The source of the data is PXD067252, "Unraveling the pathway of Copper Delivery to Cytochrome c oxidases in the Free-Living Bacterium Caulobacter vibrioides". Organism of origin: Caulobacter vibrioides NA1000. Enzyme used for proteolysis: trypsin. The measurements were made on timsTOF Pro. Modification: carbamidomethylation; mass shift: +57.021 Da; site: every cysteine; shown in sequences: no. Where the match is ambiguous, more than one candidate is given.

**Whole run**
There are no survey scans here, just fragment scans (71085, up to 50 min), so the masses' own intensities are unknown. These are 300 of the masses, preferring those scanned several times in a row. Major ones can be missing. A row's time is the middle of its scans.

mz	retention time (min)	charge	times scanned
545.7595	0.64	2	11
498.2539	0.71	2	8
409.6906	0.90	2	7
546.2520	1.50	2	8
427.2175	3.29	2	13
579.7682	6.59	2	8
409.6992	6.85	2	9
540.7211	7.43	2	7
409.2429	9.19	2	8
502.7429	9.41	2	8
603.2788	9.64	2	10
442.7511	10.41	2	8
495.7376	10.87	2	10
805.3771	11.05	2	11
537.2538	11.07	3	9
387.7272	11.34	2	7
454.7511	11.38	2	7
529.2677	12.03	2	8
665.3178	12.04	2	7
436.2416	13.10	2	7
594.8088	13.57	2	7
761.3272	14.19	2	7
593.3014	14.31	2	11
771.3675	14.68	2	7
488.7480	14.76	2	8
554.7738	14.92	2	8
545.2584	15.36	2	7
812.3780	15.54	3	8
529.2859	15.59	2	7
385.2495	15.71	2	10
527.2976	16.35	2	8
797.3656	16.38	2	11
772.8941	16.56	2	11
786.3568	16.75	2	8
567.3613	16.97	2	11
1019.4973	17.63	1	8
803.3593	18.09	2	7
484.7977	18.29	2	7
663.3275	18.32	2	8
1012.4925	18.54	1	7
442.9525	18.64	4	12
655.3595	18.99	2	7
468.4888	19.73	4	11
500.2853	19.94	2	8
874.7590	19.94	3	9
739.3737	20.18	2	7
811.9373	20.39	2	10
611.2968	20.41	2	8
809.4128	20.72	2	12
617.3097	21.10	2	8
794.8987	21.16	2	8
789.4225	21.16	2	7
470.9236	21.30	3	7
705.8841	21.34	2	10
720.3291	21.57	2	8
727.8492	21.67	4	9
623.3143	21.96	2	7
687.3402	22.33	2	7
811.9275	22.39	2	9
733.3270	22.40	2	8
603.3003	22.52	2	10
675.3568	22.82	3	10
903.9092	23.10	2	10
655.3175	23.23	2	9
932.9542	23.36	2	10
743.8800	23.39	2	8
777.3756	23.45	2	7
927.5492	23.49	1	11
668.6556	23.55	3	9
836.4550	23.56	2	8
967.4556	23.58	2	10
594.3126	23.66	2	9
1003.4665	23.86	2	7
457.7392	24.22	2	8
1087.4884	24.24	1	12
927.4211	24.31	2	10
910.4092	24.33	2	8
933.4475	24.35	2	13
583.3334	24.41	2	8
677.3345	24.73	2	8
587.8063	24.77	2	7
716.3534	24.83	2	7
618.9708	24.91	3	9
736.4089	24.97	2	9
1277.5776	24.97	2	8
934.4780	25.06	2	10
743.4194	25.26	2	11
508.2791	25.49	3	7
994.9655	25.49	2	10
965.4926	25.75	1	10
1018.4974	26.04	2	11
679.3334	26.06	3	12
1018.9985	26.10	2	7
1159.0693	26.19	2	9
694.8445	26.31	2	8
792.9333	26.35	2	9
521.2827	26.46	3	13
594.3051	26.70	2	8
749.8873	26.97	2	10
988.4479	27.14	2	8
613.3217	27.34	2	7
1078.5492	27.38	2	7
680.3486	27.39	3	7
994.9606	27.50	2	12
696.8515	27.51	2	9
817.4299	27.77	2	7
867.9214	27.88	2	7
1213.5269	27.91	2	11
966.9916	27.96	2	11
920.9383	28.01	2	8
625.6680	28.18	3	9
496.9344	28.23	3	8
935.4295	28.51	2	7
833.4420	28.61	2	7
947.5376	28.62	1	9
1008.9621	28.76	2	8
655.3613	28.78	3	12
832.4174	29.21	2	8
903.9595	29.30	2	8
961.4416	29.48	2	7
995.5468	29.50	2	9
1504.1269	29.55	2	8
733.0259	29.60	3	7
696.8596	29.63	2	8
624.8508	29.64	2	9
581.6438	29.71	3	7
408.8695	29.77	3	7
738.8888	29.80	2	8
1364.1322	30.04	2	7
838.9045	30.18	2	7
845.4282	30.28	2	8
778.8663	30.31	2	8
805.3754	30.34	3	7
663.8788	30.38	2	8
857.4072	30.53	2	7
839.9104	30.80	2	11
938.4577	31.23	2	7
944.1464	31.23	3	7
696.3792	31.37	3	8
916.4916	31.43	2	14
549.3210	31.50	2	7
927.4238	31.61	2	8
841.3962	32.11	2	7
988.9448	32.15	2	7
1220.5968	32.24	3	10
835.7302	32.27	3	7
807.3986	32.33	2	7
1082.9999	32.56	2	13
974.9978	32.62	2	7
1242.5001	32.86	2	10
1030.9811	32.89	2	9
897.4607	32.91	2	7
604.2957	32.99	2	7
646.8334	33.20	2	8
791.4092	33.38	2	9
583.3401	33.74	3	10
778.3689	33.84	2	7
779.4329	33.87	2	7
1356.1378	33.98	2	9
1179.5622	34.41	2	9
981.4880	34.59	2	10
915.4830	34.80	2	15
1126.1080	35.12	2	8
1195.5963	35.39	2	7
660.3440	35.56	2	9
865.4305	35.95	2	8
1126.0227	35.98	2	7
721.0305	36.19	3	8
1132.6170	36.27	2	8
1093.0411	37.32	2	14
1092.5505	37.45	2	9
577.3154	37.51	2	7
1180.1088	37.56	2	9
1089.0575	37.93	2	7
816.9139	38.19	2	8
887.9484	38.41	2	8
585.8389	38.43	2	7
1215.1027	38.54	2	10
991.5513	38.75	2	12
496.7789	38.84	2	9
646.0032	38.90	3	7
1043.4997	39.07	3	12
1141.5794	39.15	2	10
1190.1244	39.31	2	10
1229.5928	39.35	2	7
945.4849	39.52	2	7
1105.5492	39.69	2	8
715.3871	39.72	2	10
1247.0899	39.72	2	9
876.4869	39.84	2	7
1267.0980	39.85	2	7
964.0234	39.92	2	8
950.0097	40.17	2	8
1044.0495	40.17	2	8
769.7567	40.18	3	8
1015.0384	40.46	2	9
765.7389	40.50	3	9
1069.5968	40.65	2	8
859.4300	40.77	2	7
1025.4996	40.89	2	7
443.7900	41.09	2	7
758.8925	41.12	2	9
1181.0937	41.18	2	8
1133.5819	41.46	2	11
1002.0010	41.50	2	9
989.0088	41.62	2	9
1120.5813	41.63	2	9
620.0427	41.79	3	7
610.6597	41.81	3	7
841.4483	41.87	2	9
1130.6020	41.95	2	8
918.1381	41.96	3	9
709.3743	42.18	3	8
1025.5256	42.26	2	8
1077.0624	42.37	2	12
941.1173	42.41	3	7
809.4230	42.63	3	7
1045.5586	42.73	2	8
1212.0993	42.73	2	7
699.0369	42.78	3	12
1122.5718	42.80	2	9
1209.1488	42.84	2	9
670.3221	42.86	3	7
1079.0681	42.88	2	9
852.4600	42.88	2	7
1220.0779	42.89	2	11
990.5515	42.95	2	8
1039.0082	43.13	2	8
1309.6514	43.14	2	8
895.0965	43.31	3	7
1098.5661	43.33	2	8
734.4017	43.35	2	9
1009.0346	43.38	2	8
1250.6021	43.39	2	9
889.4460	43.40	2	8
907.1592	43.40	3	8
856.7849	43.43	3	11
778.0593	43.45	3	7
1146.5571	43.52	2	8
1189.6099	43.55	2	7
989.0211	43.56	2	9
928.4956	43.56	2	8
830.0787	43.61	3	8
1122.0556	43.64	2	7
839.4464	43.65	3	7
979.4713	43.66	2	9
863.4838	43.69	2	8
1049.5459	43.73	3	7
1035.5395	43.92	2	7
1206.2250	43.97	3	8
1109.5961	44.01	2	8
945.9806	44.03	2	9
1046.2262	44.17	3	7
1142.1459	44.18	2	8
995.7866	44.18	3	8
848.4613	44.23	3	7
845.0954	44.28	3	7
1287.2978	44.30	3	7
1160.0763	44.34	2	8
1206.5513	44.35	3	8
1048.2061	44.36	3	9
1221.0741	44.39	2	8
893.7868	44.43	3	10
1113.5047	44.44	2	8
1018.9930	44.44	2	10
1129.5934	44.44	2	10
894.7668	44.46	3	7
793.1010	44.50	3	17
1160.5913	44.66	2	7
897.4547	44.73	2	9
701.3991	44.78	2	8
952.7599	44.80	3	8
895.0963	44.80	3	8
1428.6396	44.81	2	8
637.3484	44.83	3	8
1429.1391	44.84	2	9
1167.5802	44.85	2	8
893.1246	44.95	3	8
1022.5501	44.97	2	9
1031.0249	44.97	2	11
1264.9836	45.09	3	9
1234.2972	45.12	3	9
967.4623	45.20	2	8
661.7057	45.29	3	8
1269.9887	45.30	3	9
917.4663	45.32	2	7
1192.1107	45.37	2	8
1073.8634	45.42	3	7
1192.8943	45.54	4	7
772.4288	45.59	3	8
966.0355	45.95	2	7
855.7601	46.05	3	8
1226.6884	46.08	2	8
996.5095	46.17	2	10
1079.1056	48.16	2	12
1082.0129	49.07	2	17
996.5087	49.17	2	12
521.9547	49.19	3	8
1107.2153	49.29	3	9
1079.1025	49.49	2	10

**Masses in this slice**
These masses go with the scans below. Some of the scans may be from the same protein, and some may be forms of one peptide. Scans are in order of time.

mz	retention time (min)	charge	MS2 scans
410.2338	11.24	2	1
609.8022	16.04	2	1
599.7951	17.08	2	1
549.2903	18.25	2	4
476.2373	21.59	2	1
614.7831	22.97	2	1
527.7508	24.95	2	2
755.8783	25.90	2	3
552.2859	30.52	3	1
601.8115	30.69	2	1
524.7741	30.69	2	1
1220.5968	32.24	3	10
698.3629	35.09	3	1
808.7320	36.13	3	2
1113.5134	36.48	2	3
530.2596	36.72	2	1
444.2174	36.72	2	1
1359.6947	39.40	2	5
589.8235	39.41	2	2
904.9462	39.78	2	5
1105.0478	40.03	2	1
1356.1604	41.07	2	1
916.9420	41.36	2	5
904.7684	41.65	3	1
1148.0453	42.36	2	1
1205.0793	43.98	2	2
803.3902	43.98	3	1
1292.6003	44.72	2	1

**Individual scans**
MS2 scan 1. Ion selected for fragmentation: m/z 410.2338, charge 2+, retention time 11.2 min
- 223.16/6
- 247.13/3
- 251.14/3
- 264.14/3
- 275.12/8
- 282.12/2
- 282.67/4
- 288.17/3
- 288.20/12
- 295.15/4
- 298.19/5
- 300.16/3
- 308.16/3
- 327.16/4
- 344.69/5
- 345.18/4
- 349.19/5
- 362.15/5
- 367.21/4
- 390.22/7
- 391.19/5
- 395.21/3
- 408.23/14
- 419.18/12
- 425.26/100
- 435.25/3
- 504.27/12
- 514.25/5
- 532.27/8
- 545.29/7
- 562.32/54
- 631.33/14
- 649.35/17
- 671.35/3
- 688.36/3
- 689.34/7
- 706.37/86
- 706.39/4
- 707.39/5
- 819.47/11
Shortlist:
1) LGSHHIR	0.99
Protein: OAR protein (CCNA_00974, A0A0H3C6X0)
Fragment ions:
- int HH-CO, 247.13
- int HH, 275.12
- int GSH, 282.12
- y2, 288.20
- y6-H2O^2+, 344.69
- y6-NH3^2+, 345.18
- int SHH, 362.15
- a4, 367.21
- b4, 395.21
- y3-NH3, 408.23
- int GSHH, 419.18
- y3, 425.26
- a5, 504.27
- b5-H2O, 514.25
- b5, 532.27
- y4-NH3, 545.29
- y4, 562.32
- y5-H2O, 631.33
- y5, 649.35
- y6-H2O, 688.36
- y6-NH3, 689.34
- y6, 706.37

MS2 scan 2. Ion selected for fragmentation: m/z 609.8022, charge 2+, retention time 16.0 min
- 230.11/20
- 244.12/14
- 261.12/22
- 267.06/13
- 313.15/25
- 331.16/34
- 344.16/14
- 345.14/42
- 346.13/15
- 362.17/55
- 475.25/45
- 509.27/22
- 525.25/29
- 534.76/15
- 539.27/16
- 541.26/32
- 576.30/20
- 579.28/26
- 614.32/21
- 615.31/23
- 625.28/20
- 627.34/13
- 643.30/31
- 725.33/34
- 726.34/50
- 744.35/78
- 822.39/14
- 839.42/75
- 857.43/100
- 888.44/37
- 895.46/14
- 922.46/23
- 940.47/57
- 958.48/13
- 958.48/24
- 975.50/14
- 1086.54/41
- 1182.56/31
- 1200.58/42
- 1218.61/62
Shortlist:
1) DKSPNTTITQN	0.99
Protein: OAR protein (CCNA_00974, A0A0H3C6X0)
Fragment ions:
- int TQ, 230.11
- y2, 261.12
- b3-H2O, 313.15
- b3, 331.16
- y3-H2O, 344.16
- y3-NH3, 345.14
- y3, 362.17
- y4, 475.25
- b10-H2O^2+, 534.76
- y5, 576.30
- a6, 615.31
- b6, 643.30
- b7-H2O, 726.34
- b7, 744.35
- b8-H2O, 839.42
- b8, 857.43
- y8, 888.44
- b9-H2O, 940.47
- b9, 958.48
- b10, 1086.54

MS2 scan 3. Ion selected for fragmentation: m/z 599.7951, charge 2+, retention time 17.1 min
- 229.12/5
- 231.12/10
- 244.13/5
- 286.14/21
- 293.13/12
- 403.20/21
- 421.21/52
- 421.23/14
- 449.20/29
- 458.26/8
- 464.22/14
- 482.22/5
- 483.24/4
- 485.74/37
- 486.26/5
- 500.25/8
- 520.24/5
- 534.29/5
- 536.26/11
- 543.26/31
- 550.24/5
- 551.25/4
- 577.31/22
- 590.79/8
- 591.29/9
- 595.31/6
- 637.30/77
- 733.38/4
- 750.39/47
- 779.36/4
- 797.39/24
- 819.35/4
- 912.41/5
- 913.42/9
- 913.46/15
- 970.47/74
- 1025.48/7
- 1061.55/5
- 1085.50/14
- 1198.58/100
Shortlist:
1) LDGYITDKHH	0.99
Protein: OAR protein (CCNA_00974, A0A0H3C6X0)
Fragment ions:
- b2, 229.12
- int DK, 244.13
- b3, 286.14
- y2, 293.13
- a4, 421.21
- y3, 421.23
- b4, 449.20
- int ITDK, 458.26
- y8^2+, 485.74
- y4, 536.26
- y9^2+, 543.26
- parent-H2O^2+, 590.79
- parent-H2O^2+ isotope, 591.29
- y5, 637.30
- y6, 750.39
- y7, 913.46
- y8, 970.47
- y9, 1085.50
- parent, 1198.58

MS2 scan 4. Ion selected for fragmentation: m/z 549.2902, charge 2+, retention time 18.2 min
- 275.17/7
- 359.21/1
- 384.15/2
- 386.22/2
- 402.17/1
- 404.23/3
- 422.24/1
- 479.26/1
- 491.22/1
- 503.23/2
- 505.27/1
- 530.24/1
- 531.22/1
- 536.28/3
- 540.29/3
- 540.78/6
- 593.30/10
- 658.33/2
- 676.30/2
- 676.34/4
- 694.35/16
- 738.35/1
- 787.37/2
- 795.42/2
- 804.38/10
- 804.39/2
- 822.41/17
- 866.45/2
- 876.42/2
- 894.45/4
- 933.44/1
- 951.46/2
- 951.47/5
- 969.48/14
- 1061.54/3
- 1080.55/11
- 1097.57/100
Shortlist:
1) KFQTGGGFAGK	0.99
Protein: OAR protein (CCNA_00974, A0A0H3C6X0)
Fragment ions:
- y3, 275.17
- b3-H2O, 386.22
- b3, 404.23
- y4, 422.24
- y5, 479.26
- b4, 505.27
- y6, 536.28
- parent-H2O^2+, 540.29
- parent-NH3^2+, 540.78
- y7, 593.30
- b7-H2O, 658.33
- b7, 676.34
- y8, 694.35
- y9-H2O, 804.39
- y9, 822.41
- a9, 866.45
- b9-H2O, 876.42
- b9, 894.45
- b10, 951.47
- y10, 969.48
- parent, 1097.57

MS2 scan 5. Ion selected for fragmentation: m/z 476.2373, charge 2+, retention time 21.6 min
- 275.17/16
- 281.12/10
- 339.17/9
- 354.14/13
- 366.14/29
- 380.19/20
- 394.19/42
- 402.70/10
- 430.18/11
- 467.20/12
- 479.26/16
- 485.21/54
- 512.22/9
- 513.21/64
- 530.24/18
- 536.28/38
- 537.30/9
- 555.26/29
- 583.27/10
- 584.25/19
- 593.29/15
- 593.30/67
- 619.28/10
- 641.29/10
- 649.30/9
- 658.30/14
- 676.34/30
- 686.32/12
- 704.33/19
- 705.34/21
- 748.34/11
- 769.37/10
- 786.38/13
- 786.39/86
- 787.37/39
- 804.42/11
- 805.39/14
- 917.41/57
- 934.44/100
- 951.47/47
Against scan 4, this peptide measures about 146.11 Da lighter. The peaks in common include scan 4's y3, y5, y6 and y7. Moved by the same mass: scan 4's b7 to 530.24 (b6 here), b9 to 748.34 (b8 here).
Shortlist:
1) FQT(-18.01)GGGFAGK	0.90
Protein: OAR protein (CCNA_00974, A0A0H3C6X0)
Fragment ions:
- y3, 275.17
- y9-NH3^2+, 394.19
- y9^2+, 402.70
- y5, 479.26
- b6-H2O, 512.22
- b6-NH3, 513.21
- b6, 530.24
- y6, 536.28
- y7, 593.30
- y8, 676.34
- b8, 748.34
- y9-H2O, 786.39
- y9-NH3, 787.37

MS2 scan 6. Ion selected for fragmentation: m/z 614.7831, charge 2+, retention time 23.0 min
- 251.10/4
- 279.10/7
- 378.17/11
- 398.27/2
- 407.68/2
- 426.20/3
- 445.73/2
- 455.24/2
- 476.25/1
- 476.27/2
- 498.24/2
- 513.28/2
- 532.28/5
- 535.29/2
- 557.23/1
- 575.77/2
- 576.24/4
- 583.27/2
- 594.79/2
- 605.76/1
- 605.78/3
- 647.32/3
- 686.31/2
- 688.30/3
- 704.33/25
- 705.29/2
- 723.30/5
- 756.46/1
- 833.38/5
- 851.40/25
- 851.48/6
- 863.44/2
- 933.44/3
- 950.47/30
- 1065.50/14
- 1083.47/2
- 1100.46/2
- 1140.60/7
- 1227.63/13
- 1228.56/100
Shortlist:
1) YDVFGDRNDK	0.99
Protein: OAR protein (CCNA_00974, A0A0H3C6X0)
Fragment ions:
- a2, 251.10
- b2, 279.10
- b3, 378.17
- y7^2+, 426.20
- y4, 532.28
- parent-H2O^2+, 605.78
- y5, 647.32
- y6-H2O, 686.31
- y6, 704.33
- y7-H2O, 833.38
- y7, 851.40
- y8-NH3, 933.44
- y8, 950.47
- y9, 1065.50
- parent, 1228.56

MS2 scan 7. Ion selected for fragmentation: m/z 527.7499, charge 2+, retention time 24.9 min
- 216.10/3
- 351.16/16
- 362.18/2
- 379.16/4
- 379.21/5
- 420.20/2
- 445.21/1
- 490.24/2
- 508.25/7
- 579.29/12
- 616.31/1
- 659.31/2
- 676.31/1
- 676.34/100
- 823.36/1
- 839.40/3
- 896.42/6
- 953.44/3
Shortlist:
1) TGGYPAEFGR	0.99
Protein: OAR protein (CCNA_00974, A0A0H3C6X0)
Fragment ions:
- b3, 216.10
- a4, 351.16
- y3-NH3, 362.18
- b4, 379.16
- y3, 379.21
- y7^2+, 420.20
- int PAEF, 445.21
- y4-H2O, 490.24
- y4, 508.25
- y5, 579.29
- y6-NH3, 659.31
- y6, 676.34
- b8, 823.36
- y7, 839.40
- y8, 896.42
- y9, 953.44

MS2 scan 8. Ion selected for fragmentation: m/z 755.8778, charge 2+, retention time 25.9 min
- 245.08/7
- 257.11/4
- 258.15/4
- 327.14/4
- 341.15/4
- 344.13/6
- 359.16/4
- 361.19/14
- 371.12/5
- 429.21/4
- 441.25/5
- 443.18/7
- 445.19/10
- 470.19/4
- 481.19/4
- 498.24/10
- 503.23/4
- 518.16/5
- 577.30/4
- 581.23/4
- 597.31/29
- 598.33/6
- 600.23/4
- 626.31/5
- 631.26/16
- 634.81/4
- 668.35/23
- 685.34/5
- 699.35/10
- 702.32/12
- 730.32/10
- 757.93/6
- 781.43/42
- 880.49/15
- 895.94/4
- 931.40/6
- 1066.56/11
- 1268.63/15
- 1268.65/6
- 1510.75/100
Shortlist:
1) IEDSGEVLAVHADR	0.99
Protein: histidine kinase (CCNA_02978, A0A0H3CC03)
Fragment ions:
- y3, 361.19
- b4, 445.19
- y4, 498.24
- y11^2+, 577.30
- y5, 597.31
- y12-NH3^2+, 626.31
- b6, 631.26
- y12^2+, 634.81
- y6, 668.35
- y13^2+, 699.35
- b7, 730.32
- y7, 781.43
- y8, 880.49
- y10, 1066.56
- y12, 1268.63
- parent, 1510.75

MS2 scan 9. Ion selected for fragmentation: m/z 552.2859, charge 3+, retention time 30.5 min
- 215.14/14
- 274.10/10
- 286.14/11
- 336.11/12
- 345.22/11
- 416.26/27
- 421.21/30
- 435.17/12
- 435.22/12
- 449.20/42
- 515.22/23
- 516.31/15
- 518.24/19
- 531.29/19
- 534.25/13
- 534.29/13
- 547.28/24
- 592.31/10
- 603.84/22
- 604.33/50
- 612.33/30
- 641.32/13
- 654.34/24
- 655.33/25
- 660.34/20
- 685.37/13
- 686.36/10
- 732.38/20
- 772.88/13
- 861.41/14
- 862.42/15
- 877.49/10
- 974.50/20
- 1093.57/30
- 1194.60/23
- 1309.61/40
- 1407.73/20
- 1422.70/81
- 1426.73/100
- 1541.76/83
Relative to scan 3, the neutral mass is about 456.26 Da heavier. The peaks in common include that scan's b3 and b4. Shifted by that mass: scan 3's y3 to 877.49 (y7 here), y5 to 1093.57 (y9 here), y8 to 1426.73 (y12 here), y9 to 1541.76 (y13 here).
Shortlist:
1) LDGYITDKHHLELT	0.99
Protein: OAR protein (CCNA_00974, A0A0H3C6X0)
Fragment ions:
- y2-H2O, 215.14
- b3, 286.14
- a4, 421.21
- int GYIT, 435.22
- b4, 449.20
- int DKHH, 518.24
- y9^2+, 547.28
- y10^2+, 603.84
- y5, 612.33
- y11^2+, 685.37
- y7, 877.49
- y8-H2O, 974.50
- y9, 1093.57
- b12, 1422.70
- y12, 1426.73
- y13, 1541.76

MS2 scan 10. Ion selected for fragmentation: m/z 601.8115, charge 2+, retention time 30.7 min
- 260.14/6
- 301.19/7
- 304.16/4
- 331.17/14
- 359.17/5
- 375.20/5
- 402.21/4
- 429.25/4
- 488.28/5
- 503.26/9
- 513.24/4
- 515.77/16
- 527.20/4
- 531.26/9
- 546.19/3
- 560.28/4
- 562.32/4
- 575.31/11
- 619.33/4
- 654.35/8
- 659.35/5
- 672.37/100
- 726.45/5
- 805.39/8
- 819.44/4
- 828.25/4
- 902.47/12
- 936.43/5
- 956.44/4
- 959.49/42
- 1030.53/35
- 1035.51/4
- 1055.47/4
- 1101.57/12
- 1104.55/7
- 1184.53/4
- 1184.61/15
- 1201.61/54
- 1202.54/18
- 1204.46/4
Shortlist:
1) TAAGT(-18.01)FPSIAER	0.90
Protein: OAR protein (CCNA_00974, A0A0H3C6X0)
Fragment ions:
- y2, 304.16
- int AGT(-18.01)F, 359.17
- y3, 375.20
- y4, 488.28
- a6, 503.26
- b6-H2O, 513.24
- y10^2+, 515.77
- b6, 531.26
- y5, 575.31
- y6-H2O, 654.35
- y6, 672.37
- y7, 819.44
- y8, 902.47
- y9, 959.49
- y10, 1030.53
- y11, 1101.57

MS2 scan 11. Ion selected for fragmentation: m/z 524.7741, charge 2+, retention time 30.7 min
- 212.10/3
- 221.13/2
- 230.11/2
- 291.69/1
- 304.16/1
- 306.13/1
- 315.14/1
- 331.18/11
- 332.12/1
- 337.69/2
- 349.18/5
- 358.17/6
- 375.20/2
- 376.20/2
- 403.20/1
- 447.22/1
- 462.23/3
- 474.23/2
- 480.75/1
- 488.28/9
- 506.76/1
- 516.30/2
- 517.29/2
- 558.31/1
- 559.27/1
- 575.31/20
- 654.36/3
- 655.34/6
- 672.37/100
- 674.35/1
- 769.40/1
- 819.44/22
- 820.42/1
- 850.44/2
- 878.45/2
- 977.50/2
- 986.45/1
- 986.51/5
Compared with scan 10, the neutral mass is about 154.07 Da lighter. The peaks in common include scan 10's y2, y3, y4, y5, y6 and y7.
Shortlist:
1) AGTFPSIAER	0.99
Protein: OAR protein (CCNA_00974, A0A0H3C6X0)
Fragment ions:
- b3-H2O, 212.10
- b3, 230.11
- y2, 304.16
- y3-NH3, 358.17
- y3, 375.20
- int GTFP, 403.20
- b5, 474.23
- y9-NH3^2+, 480.75
- y4, 488.28
- y5, 575.31
- y6-H2O, 654.36
- y6-NH3, 655.34
- y6, 672.37
- b7, 674.35
- y7, 819.44
- y9, 977.50

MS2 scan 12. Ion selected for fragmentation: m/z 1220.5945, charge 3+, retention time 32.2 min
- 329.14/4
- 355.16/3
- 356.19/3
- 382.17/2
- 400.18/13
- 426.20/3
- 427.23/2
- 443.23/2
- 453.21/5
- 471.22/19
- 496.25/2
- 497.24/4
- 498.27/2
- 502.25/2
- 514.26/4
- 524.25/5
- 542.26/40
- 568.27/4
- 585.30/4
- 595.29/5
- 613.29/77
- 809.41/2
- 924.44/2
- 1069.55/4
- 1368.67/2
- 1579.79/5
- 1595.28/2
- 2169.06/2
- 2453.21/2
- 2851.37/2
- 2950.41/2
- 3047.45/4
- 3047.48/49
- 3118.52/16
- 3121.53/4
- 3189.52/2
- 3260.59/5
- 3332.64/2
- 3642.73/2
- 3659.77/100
Shortlist: no peptide assigned

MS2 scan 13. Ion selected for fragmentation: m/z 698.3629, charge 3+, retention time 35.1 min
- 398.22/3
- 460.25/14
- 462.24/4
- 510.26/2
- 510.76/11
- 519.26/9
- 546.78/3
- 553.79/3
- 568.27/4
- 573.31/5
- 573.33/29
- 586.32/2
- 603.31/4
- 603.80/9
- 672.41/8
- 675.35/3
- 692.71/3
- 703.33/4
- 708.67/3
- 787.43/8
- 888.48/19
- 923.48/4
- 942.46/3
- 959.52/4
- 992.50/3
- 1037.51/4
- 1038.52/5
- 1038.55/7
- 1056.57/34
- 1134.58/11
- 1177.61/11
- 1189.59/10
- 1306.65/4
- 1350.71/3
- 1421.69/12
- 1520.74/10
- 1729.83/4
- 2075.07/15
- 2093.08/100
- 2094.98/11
Shortlist:
1) KRDQFTFNPATDVISPTR	0.99
Protein: OAR protein (CCNA_00974, A0A0H3C6X0)
Fragment ions:
- y4, 460.25
- b7^2+, 462.24
- b8-H2O^2+, 510.26
- b8-NH3^2+, 510.76
- b8^2+, 519.26
- y5, 573.33
- b10^2+, 603.31
- y6, 672.41
- b5, 675.35
- y7, 787.43
- y8, 888.48
- b7, 923.48
- y9, 959.52
- b8, 1037.51
- b8 isotope, 1038.52
- y10-H2O, 1038.55
- y10, 1056.57
- b9, 1134.58
- b11, 1306.65
- b12, 1421.69
- b13, 1520.74
- parent, 2093.08

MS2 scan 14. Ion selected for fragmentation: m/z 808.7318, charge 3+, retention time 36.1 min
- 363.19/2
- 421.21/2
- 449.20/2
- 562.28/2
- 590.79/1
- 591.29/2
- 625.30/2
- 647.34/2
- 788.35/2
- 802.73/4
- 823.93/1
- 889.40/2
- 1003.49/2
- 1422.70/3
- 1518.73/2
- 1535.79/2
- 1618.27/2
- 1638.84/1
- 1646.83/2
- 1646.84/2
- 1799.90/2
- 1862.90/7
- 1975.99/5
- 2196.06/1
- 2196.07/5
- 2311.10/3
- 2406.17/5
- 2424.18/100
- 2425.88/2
Relative to scan 9, the neutral mass is about 769.34 Da heavier. Shared peaks include that scan's b4 and b12. Moved by the same mass: scan 9's y7 to 1646.83 (y13 here), y9 to 1862.90 (y15 here), y12 to 2196.07 (y18 here), y13 to 2311.10 (y19 here).
Shortlist:
1) LDGYITDKHHLELTYFDTSR	0.99
Protein: OAR protein (CCNA_00974, A0A0H3C6X0)
Fragment ions:
- y3, 363.19
- a4, 421.21
- b4, 449.20
- b5, 562.28
- b10^2+, 590.79
- b10^2+ isotope, 591.29
- y5, 625.30
- b11^2+, 647.34
- y6, 788.35
- parent-H2O^3+, 802.73
- y13^2+, 823.93
- y7, 889.40
- b12, 1422.70
- y12, 1518.73
- b13, 1535.79
- y13, 1646.83
- b15, 1799.90
- y15, 1862.90
- y16, 1975.99
- y18, 2196.07
- y19, 2311.10
- parent, 2424.18

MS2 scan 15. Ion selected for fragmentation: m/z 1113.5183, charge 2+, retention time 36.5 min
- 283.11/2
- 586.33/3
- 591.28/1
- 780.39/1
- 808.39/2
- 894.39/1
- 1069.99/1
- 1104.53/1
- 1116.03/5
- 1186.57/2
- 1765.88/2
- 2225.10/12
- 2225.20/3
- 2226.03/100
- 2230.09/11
Shortlist:
1) SGSNDFTFALHGNYEPNSLR	0.60
Protein: OAR protein (CCNA_00974, A0A0H3C6X0), if the peptide is right
Fragment ions:
- y5, 586.33
- y19^2+, 1069.99
- parent-H2O^2+, 1104.53
- y10, 1186.57
- y15, 1765.88
- parent, 2226.03

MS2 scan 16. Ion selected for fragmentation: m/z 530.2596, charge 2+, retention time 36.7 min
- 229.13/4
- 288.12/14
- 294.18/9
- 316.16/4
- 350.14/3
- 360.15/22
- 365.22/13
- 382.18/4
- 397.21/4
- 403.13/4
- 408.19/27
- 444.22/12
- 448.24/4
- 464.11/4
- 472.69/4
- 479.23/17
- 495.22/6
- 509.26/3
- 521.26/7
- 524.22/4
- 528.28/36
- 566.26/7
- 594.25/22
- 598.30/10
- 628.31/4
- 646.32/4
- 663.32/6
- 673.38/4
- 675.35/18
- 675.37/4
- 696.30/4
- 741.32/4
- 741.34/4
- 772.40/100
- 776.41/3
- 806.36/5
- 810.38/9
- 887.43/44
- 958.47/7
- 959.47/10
Shortlist:
1) TADPFYAFK	0.99
Protein: OAR protein (CCNA_00974, A0A0H3C6X0)
Fragment ions:
- b3, 288.12
- y2, 294.18
- y3, 365.22
- int PFY, 408.19
- y7^2+, 444.22
- int PFYA, 479.23
- parent-H2O^2+, 521.26
- y4, 528.28
- y5, 675.35
- y6, 772.40
- y7, 887.43
- y8, 958.47

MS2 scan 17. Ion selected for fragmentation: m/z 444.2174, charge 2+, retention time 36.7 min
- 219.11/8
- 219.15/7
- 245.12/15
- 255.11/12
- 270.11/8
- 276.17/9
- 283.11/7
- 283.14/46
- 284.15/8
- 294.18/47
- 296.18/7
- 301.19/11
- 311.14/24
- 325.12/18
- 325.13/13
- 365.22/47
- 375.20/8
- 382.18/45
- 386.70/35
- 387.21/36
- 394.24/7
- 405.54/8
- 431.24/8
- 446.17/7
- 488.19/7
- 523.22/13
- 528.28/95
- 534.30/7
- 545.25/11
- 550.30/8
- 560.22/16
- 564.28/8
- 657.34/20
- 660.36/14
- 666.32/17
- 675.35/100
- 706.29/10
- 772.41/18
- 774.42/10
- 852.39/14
Against scan 16, the neutral mass is about 172.08 Da lighter. Shared peaks include scan 16's y2, y3, y4, y5 and y6.
Shortlist:
1) DPFYAFK	0.99
Protein: OAR protein (CCNA_00974, A0A0H3C6X0)
Fragment ions:
- y2-H2O, 276.17
- int FY-CO, 283.14
- y2, 294.18
- int FY, 311.14
- y3, 365.22
- int FYA, 382.18
- y6^2+, 386.70
- b4, 523.22
- y4, 528.28
- y5, 675.35
- y6, 772.41

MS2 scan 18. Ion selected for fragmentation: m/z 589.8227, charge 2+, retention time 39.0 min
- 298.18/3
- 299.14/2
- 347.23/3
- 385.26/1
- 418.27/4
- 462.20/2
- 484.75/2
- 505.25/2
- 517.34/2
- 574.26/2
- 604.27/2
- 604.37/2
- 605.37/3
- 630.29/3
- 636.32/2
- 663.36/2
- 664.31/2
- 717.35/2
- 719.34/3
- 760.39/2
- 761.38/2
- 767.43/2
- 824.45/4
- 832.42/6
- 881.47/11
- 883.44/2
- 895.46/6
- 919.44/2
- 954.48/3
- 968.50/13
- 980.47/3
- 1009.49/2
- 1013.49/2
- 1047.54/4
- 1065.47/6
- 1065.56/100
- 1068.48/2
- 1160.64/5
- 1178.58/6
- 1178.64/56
Shortlist:
1) IPSGGYSVAISK	0.99
Protein: OAR protein (CCNA_00974, A0A0H3C6X0)
Fragment ions:
- b3, 298.18
- int PSGG, 299.14
- y3, 347.23
- y4, 418.27
- int PSGGY, 462.20
- y10^2+, 484.75
- y5, 517.34
- y6, 604.37
- b8, 761.38
- y7, 767.43
- y8, 824.45
- b9, 832.42
- y9, 881.47
- y10, 968.50
- y11-H2O, 1047.54
- y11, 1065.56
- parent, 1178.64

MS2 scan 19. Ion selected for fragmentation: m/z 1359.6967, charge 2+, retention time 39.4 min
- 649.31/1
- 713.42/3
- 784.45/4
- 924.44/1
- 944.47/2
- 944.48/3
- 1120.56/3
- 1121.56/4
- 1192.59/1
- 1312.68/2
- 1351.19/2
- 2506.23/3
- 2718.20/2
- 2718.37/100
Shortlist:
1) LVSGGSLVACPATVGSAAPVGAFSCQVR	0.90
Protein: OAR protein (CCNA_00974, A0A0H3C6X0)
Fragment ions:
- y5, 649.31
- b8, 713.42
- b9, 784.45
- y8, 924.44
- b10, 944.48
- y10, 1120.56
- y10 isotope, 1121.56
- b14, 1312.68
- parent-NH3^2+, 1351.19
- y26, 2506.23
- parent, 2718.37

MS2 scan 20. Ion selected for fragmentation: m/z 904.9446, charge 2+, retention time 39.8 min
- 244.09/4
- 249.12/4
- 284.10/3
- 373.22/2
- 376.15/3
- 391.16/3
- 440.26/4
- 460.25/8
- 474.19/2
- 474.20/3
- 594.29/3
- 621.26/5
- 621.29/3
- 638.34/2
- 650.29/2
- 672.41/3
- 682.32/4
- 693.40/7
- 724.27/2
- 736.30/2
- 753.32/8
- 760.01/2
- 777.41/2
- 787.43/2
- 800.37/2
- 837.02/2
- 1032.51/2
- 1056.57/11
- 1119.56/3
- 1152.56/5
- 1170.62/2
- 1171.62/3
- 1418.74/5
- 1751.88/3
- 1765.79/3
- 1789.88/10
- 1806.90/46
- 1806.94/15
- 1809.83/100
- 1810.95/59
Compared with scan 13, the neutral mass is about 284.19 Da lighter. The peaks in common include scan 13's y4, y6, y7 and y10. Shifted by that mass: scan 13's b5 to 391.16 (b3 here), b8 to 753.32 (b6 here).
Shortlist:
1) DQFTFNPATDVISPTR	0.99
Protein: OAR protein (CCNA_00974, A0A0H3C6X0)
Fragment ions:
- b2, 244.09
- y3, 373.22
- b3, 391.16
- y4, 460.25
- b4-H2O, 474.20
- b5-H2O, 621.26
- y6, 672.41
- b6-NH3, 736.30
- b6, 753.32
- y7, 787.43
- y10, 1056.57
- y11, 1170.62
- y13, 1418.74

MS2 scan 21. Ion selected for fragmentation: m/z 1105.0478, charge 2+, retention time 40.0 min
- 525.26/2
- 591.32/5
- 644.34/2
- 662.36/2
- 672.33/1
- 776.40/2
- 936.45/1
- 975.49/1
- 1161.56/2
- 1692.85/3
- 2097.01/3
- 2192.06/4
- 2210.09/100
Shortlist: none found
Seems to contain ions of: LPQADFTYLADQANAPYGVR (2+), giving b5 525.26, y5 591.32, y6 662.36, b6 672.33, y7 776.40, b8 936.45, y11 1161.56, y19 2097.01

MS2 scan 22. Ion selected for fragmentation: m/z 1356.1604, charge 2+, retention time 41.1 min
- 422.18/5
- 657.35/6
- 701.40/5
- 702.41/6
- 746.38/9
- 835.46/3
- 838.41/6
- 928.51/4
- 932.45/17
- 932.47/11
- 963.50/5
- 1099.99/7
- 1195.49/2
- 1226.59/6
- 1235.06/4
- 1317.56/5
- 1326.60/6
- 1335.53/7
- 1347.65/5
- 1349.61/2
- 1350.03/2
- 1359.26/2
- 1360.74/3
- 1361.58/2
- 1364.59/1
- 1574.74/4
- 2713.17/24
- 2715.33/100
Shortlist:
1) KDQFQVADPNGQVFSSFDNEIGLR	0.60
Protein: OAR protein (CCNA_00974, A0A0H3C6X0), if the peptide is right
Fragment ions:
- y6, 701.40
- b6, 746.38
- b8, 932.45
- y8, 963.50
- parent-NH3^2+, 1347.65
- b14, 1574.74

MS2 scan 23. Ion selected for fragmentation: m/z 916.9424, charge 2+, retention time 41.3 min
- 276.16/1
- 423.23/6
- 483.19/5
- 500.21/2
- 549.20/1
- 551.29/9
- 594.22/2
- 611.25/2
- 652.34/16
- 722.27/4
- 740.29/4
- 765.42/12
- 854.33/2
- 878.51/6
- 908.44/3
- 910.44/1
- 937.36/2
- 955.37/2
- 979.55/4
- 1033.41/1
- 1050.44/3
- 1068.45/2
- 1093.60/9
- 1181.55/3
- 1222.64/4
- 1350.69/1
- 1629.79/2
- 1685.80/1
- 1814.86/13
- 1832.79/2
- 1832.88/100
Shortlist:
1) FGYDQENTLLTQFTR	0.99
Protein: OAR protein (CCNA_00974, A0A0H3C6X0)
Fragment ions:
- y2, 276.16
- y3, 423.23
- b4, 483.19
- y4, 551.29
- b5-NH3, 594.22
- b5, 611.25
- y5, 652.34
- b6-H2O, 722.27
- b6, 740.29
- y6, 765.42
- b7, 854.33
- y7, 878.51
- b8-H2O, 937.36
- b8, 955.37
- y8, 979.55
- b9-H2O, 1050.44
- b9, 1068.45
- y9, 1093.60
- b10, 1181.55
- y10, 1222.64
- y11, 1350.69
- y14, 1685.80
- parent, 1832.88

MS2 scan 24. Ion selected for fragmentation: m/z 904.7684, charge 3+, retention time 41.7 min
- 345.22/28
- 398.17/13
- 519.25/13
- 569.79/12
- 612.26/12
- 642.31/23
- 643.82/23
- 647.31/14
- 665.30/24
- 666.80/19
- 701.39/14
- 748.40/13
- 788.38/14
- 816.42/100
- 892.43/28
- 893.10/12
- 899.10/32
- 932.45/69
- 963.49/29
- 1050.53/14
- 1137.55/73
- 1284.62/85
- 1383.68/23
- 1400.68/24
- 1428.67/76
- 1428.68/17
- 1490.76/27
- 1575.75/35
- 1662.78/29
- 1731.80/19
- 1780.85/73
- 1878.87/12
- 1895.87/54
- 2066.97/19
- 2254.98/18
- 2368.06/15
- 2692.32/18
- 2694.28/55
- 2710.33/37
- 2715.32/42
Shortlist:
1) KDQFQVADPN(+0.98)GQVFSSFDNEIGLR	0.85
2) KDQFQVADPNGQ(+0.98)VFSSFDNEIGLR	0.10
The doubt is over which residue is modified.
Protein: OAR protein (CCNA_00974, A0A0H3C6X0)
Fragment ions under the best match:
- y3, 345.22
- int PN(+0.98)GQ, 398.17
- b4, 519.25
- b5, 647.31
- b12^2+, 665.30
- y6, 701.39
- b14^2+, 788.38
- y7, 816.42
- parent-NH3^3+, 899.10
- b8, 932.45
- y8, 963.49
- y9, 1050.53
- y10, 1137.55
- y11, 1284.62
- y12, 1383.68
- a13, 1400.68
- b13, 1428.68
- b14, 1575.75
- b15, 1662.78
- b16-H2O, 1731.80
- y16, 1780.85
- b17-H2O, 1878.87
- y17, 1895.87
- b20, 2254.98
- b21, 2368.06

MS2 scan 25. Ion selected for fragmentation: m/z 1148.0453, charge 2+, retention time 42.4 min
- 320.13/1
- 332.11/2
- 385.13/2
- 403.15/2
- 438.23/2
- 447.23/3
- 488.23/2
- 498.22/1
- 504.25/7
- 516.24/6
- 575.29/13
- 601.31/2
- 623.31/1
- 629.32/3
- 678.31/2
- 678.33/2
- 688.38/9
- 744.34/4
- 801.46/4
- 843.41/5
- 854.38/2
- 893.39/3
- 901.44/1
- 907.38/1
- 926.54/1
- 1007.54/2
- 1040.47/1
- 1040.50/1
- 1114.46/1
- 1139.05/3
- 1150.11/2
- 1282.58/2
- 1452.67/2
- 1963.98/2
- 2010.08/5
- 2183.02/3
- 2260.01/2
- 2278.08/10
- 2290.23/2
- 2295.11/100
Shortlist:
1) SEDALLDVGIQNWCAANGYAK	0.90
Protein: OAR protein (CCNA_00974, A0A0H3C6X0)
Fragment ions:
- b3, 332.11
- b4-H2O, 385.13
- b4, 403.15
- y4, 438.23
- a5, 488.23
- b5-H2O, 498.22
- b5, 516.24
- a6, 601.31
- y6, 623.31
- b6, 629.32
- b7, 744.34
- b8, 843.41
- y8, 854.38
- y9, 1040.47
- parent-H2O^2+, 1139.05
- y11, 1282.58
- y13, 1452.67
- y18, 1963.98

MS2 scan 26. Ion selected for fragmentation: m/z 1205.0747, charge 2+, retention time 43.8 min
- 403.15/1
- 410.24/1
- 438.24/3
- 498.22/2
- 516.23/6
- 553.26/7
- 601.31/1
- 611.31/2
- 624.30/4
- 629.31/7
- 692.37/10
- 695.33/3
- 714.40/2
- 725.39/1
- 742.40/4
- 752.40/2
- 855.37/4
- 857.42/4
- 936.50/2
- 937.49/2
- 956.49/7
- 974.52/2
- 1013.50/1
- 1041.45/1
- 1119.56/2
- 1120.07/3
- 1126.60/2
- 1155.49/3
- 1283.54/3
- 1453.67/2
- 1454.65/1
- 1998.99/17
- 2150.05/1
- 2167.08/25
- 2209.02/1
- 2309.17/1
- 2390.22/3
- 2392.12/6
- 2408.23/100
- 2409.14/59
Shortlist:
1) ISEDALLDVGIQNWCAAN(+0.98)GYAK	0.98
Protein: OAR protein (CCNA_00974, A0A0H3C6X0)
Fragment ions:
- int SEDA, 403.15
- y4, 438.24
- b5-H2O, 498.22
- b5, 516.23
- y5, 553.26
- a6, 601.31
- b6-H2O, 611.31
- y6, 624.30
- b6, 629.31
- y7, 695.33
- a7, 714.40
- b7, 742.40
- y8, 855.37
- b8, 857.42
- b9, 956.49
- b10, 1013.50
- y9, 1041.45
- b11, 1126.60
- y10, 1155.49
- y11, 1283.54
- y20, 2209.02
- parent, 2409.14

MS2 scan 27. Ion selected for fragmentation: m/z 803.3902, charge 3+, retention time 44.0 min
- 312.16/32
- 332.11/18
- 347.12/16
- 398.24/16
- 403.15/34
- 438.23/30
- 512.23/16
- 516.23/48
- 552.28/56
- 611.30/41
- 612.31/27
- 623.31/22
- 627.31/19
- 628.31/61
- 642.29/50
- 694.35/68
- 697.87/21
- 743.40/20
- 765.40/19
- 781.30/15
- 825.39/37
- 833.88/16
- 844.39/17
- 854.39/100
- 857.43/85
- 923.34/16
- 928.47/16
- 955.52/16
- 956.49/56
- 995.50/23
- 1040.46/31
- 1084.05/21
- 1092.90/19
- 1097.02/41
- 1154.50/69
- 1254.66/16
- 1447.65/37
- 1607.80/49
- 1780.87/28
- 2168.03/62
Relative to scan 26, this peptide measures about 0.99 Da lighter. Shared peaks include that scan's b5, b8, b9 and y4. Shifted by that mass: that scan's y5 to 552.28, y6 to 623.31, y7 to 694.35, y8 to 854.39, y9 to 1040.46.
Shortlist:
1) ISEDALLDVGIQNWCAANGYAK	0.99
Protein: OAR protein (CCNA_00974, A0A0H3C6X0)
Fragment ions:
- y6^2+, 312.16
- int WC, 347.12
- int VGIQ, 398.24
- int SEDA, 403.15
- y4, 438.23
- y9-NH3^2+, 512.23
- b5, 516.23
- y5, 552.28
- b6-H2O, 611.30
- y6, 623.31
- y7, 694.35
- y15^2+, 833.88
- y8, 854.39
- b8, 857.43
- b9, 956.49
- b10-H2O, 995.50
- y9, 1040.46
- y10, 1154.50
- b12, 1254.66

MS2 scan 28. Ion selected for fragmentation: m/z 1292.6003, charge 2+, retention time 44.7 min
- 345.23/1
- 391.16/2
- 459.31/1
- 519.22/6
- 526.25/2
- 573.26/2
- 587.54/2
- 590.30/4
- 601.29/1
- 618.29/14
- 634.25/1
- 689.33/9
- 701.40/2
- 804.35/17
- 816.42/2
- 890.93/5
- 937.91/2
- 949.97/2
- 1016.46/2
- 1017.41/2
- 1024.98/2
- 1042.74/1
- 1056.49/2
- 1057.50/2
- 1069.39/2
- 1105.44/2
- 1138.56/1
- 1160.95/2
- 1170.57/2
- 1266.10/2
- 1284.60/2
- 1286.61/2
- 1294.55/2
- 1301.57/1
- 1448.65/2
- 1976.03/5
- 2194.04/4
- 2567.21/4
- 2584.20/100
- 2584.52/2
Shortlist:
1) DQFQVADPN(+0.98)GQVFSSFDNEIGLR	0.45
2) DQFQVADPNGQ(+0.98)VFSSFDNEIGLR	0.05
The doubt is over which residue is modified.
Protein: OAR protein (CCNA_00974, A0A0H3C6X0), if the peptide is right
Fragment ions under the best match:
- y3, 345.23
- b3, 391.16
- b4, 519.22
- a5, 590.30
- b5, 618.29
- b6, 689.33
- y6, 701.40
- b7, 804.35
- y7, 816.42
- y16^2+, 890.93
- y19-NH3^2+, 1024.98
- y20, 2194.04
- parent, 2584.20

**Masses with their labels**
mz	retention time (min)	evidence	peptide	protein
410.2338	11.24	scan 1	LGSHHIR	OAR protein (A0A0H3C6X0)
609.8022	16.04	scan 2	DKSPNTTITQN	OAR protein (A0A0H3C6X0)
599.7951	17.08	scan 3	LDGYITDKHH	OAR protein (A0A0H3C6X0)
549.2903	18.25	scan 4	KFQTGGGFAGK	OAR protein (A0A0H3C6X0)
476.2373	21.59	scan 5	FQT(-18.01)GGGFAGK	OAR protein (A0A0H3C6X0)
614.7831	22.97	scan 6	YDVFGDRNDK	OAR protein (A0A0H3C6X0)
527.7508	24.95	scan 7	TGGYPAEFGR	OAR protein (A0A0H3C6X0)
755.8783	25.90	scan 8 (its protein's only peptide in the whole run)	IEDSGEVLAVHADR	histidine kinase (A0A0H3CC03) (rests on one peptide)
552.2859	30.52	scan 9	LDGYITDKHHLELT	OAR protein (A0A0H3C6X0)
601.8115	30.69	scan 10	TAAGT(-18.01)FPSIAER	OAR protein (A0A0H3C6X0)
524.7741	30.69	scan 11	AGTFPSIAER	OAR protein (A0A0H3C6X0)
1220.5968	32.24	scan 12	not assigned	-
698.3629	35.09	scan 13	KRDQFTFNPATDVISPTR	OAR protein (A0A0H3C6X0)
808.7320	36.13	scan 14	LDGYITDKHHLELTYFDTSR	OAR protein (A0A0H3C6X0)
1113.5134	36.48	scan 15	SGSNDFTFALHGNYEPNSLR (uncertain)	OAR protein (A0A0H3C6X0), if the peptide is right
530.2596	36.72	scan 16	TADPFYAFK	OAR protein (A0A0H3C6X0)
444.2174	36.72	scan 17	DPFYAFK	OAR protein (A0A0H3C6X0)
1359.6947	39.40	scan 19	LVSGGSLVACPATVGSAAPVGAFSCQVR	OAR protein (A0A0H3C6X0)
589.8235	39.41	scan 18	IPSGGYSVAISK	OAR protein (A0A0H3C6X0)
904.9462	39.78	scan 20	DQFTFNPATDVISPTR	OAR protein (A0A0H3C6X0)
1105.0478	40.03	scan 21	not assigned	-
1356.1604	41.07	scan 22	KDQFQVADPNGQVFSSFDNEIGLR (uncertain)	OAR protein (A0A0H3C6X0), if the peptide is right
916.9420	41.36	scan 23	FGYDQENTLLTQFTR	OAR protein (A0A0H3C6X0)
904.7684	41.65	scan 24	KDQFQVADPN(+0.98)GQVFSSFDNEIGLR (site uncertain)	OAR protein (A0A0H3C6X0)
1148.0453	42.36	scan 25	SEDALLDVGIQNWCAANGYAK	OAR protein (A0A0H3C6X0)
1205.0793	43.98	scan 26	ISEDALLDVGIQNWCAAN(+0.98)GYAK	OAR protein (A0A0H3C6X0)
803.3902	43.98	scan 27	ISEDALLDVGIQNWCAANGYAK	OAR protein (A0A0H3C6X0)
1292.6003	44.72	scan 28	DQFQVADPN(+0.98)GQVFSSFDNEIGLR (only a guess)	OAR protein (A0A0H3C6X0), if the peptide is right

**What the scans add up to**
- Scans 1, 2, 3, 4, 5, 6, 7, 9, 10, 11, 13, 14, 16, 17, 18, 19, 20, 23, 24, 25, 26 and 27: 21 peptides of OAR protein (CCNA_00974, A0A0H3C6X0). These scans cover residues 94-105, 246-255, 287-297, 347-375, 378-395, 461-472, 486-507, 540-550, 574-597, 602-611, 668-695 and 745-766 of its 1055 residues. Scans 15, 22 and 28 may belong here too.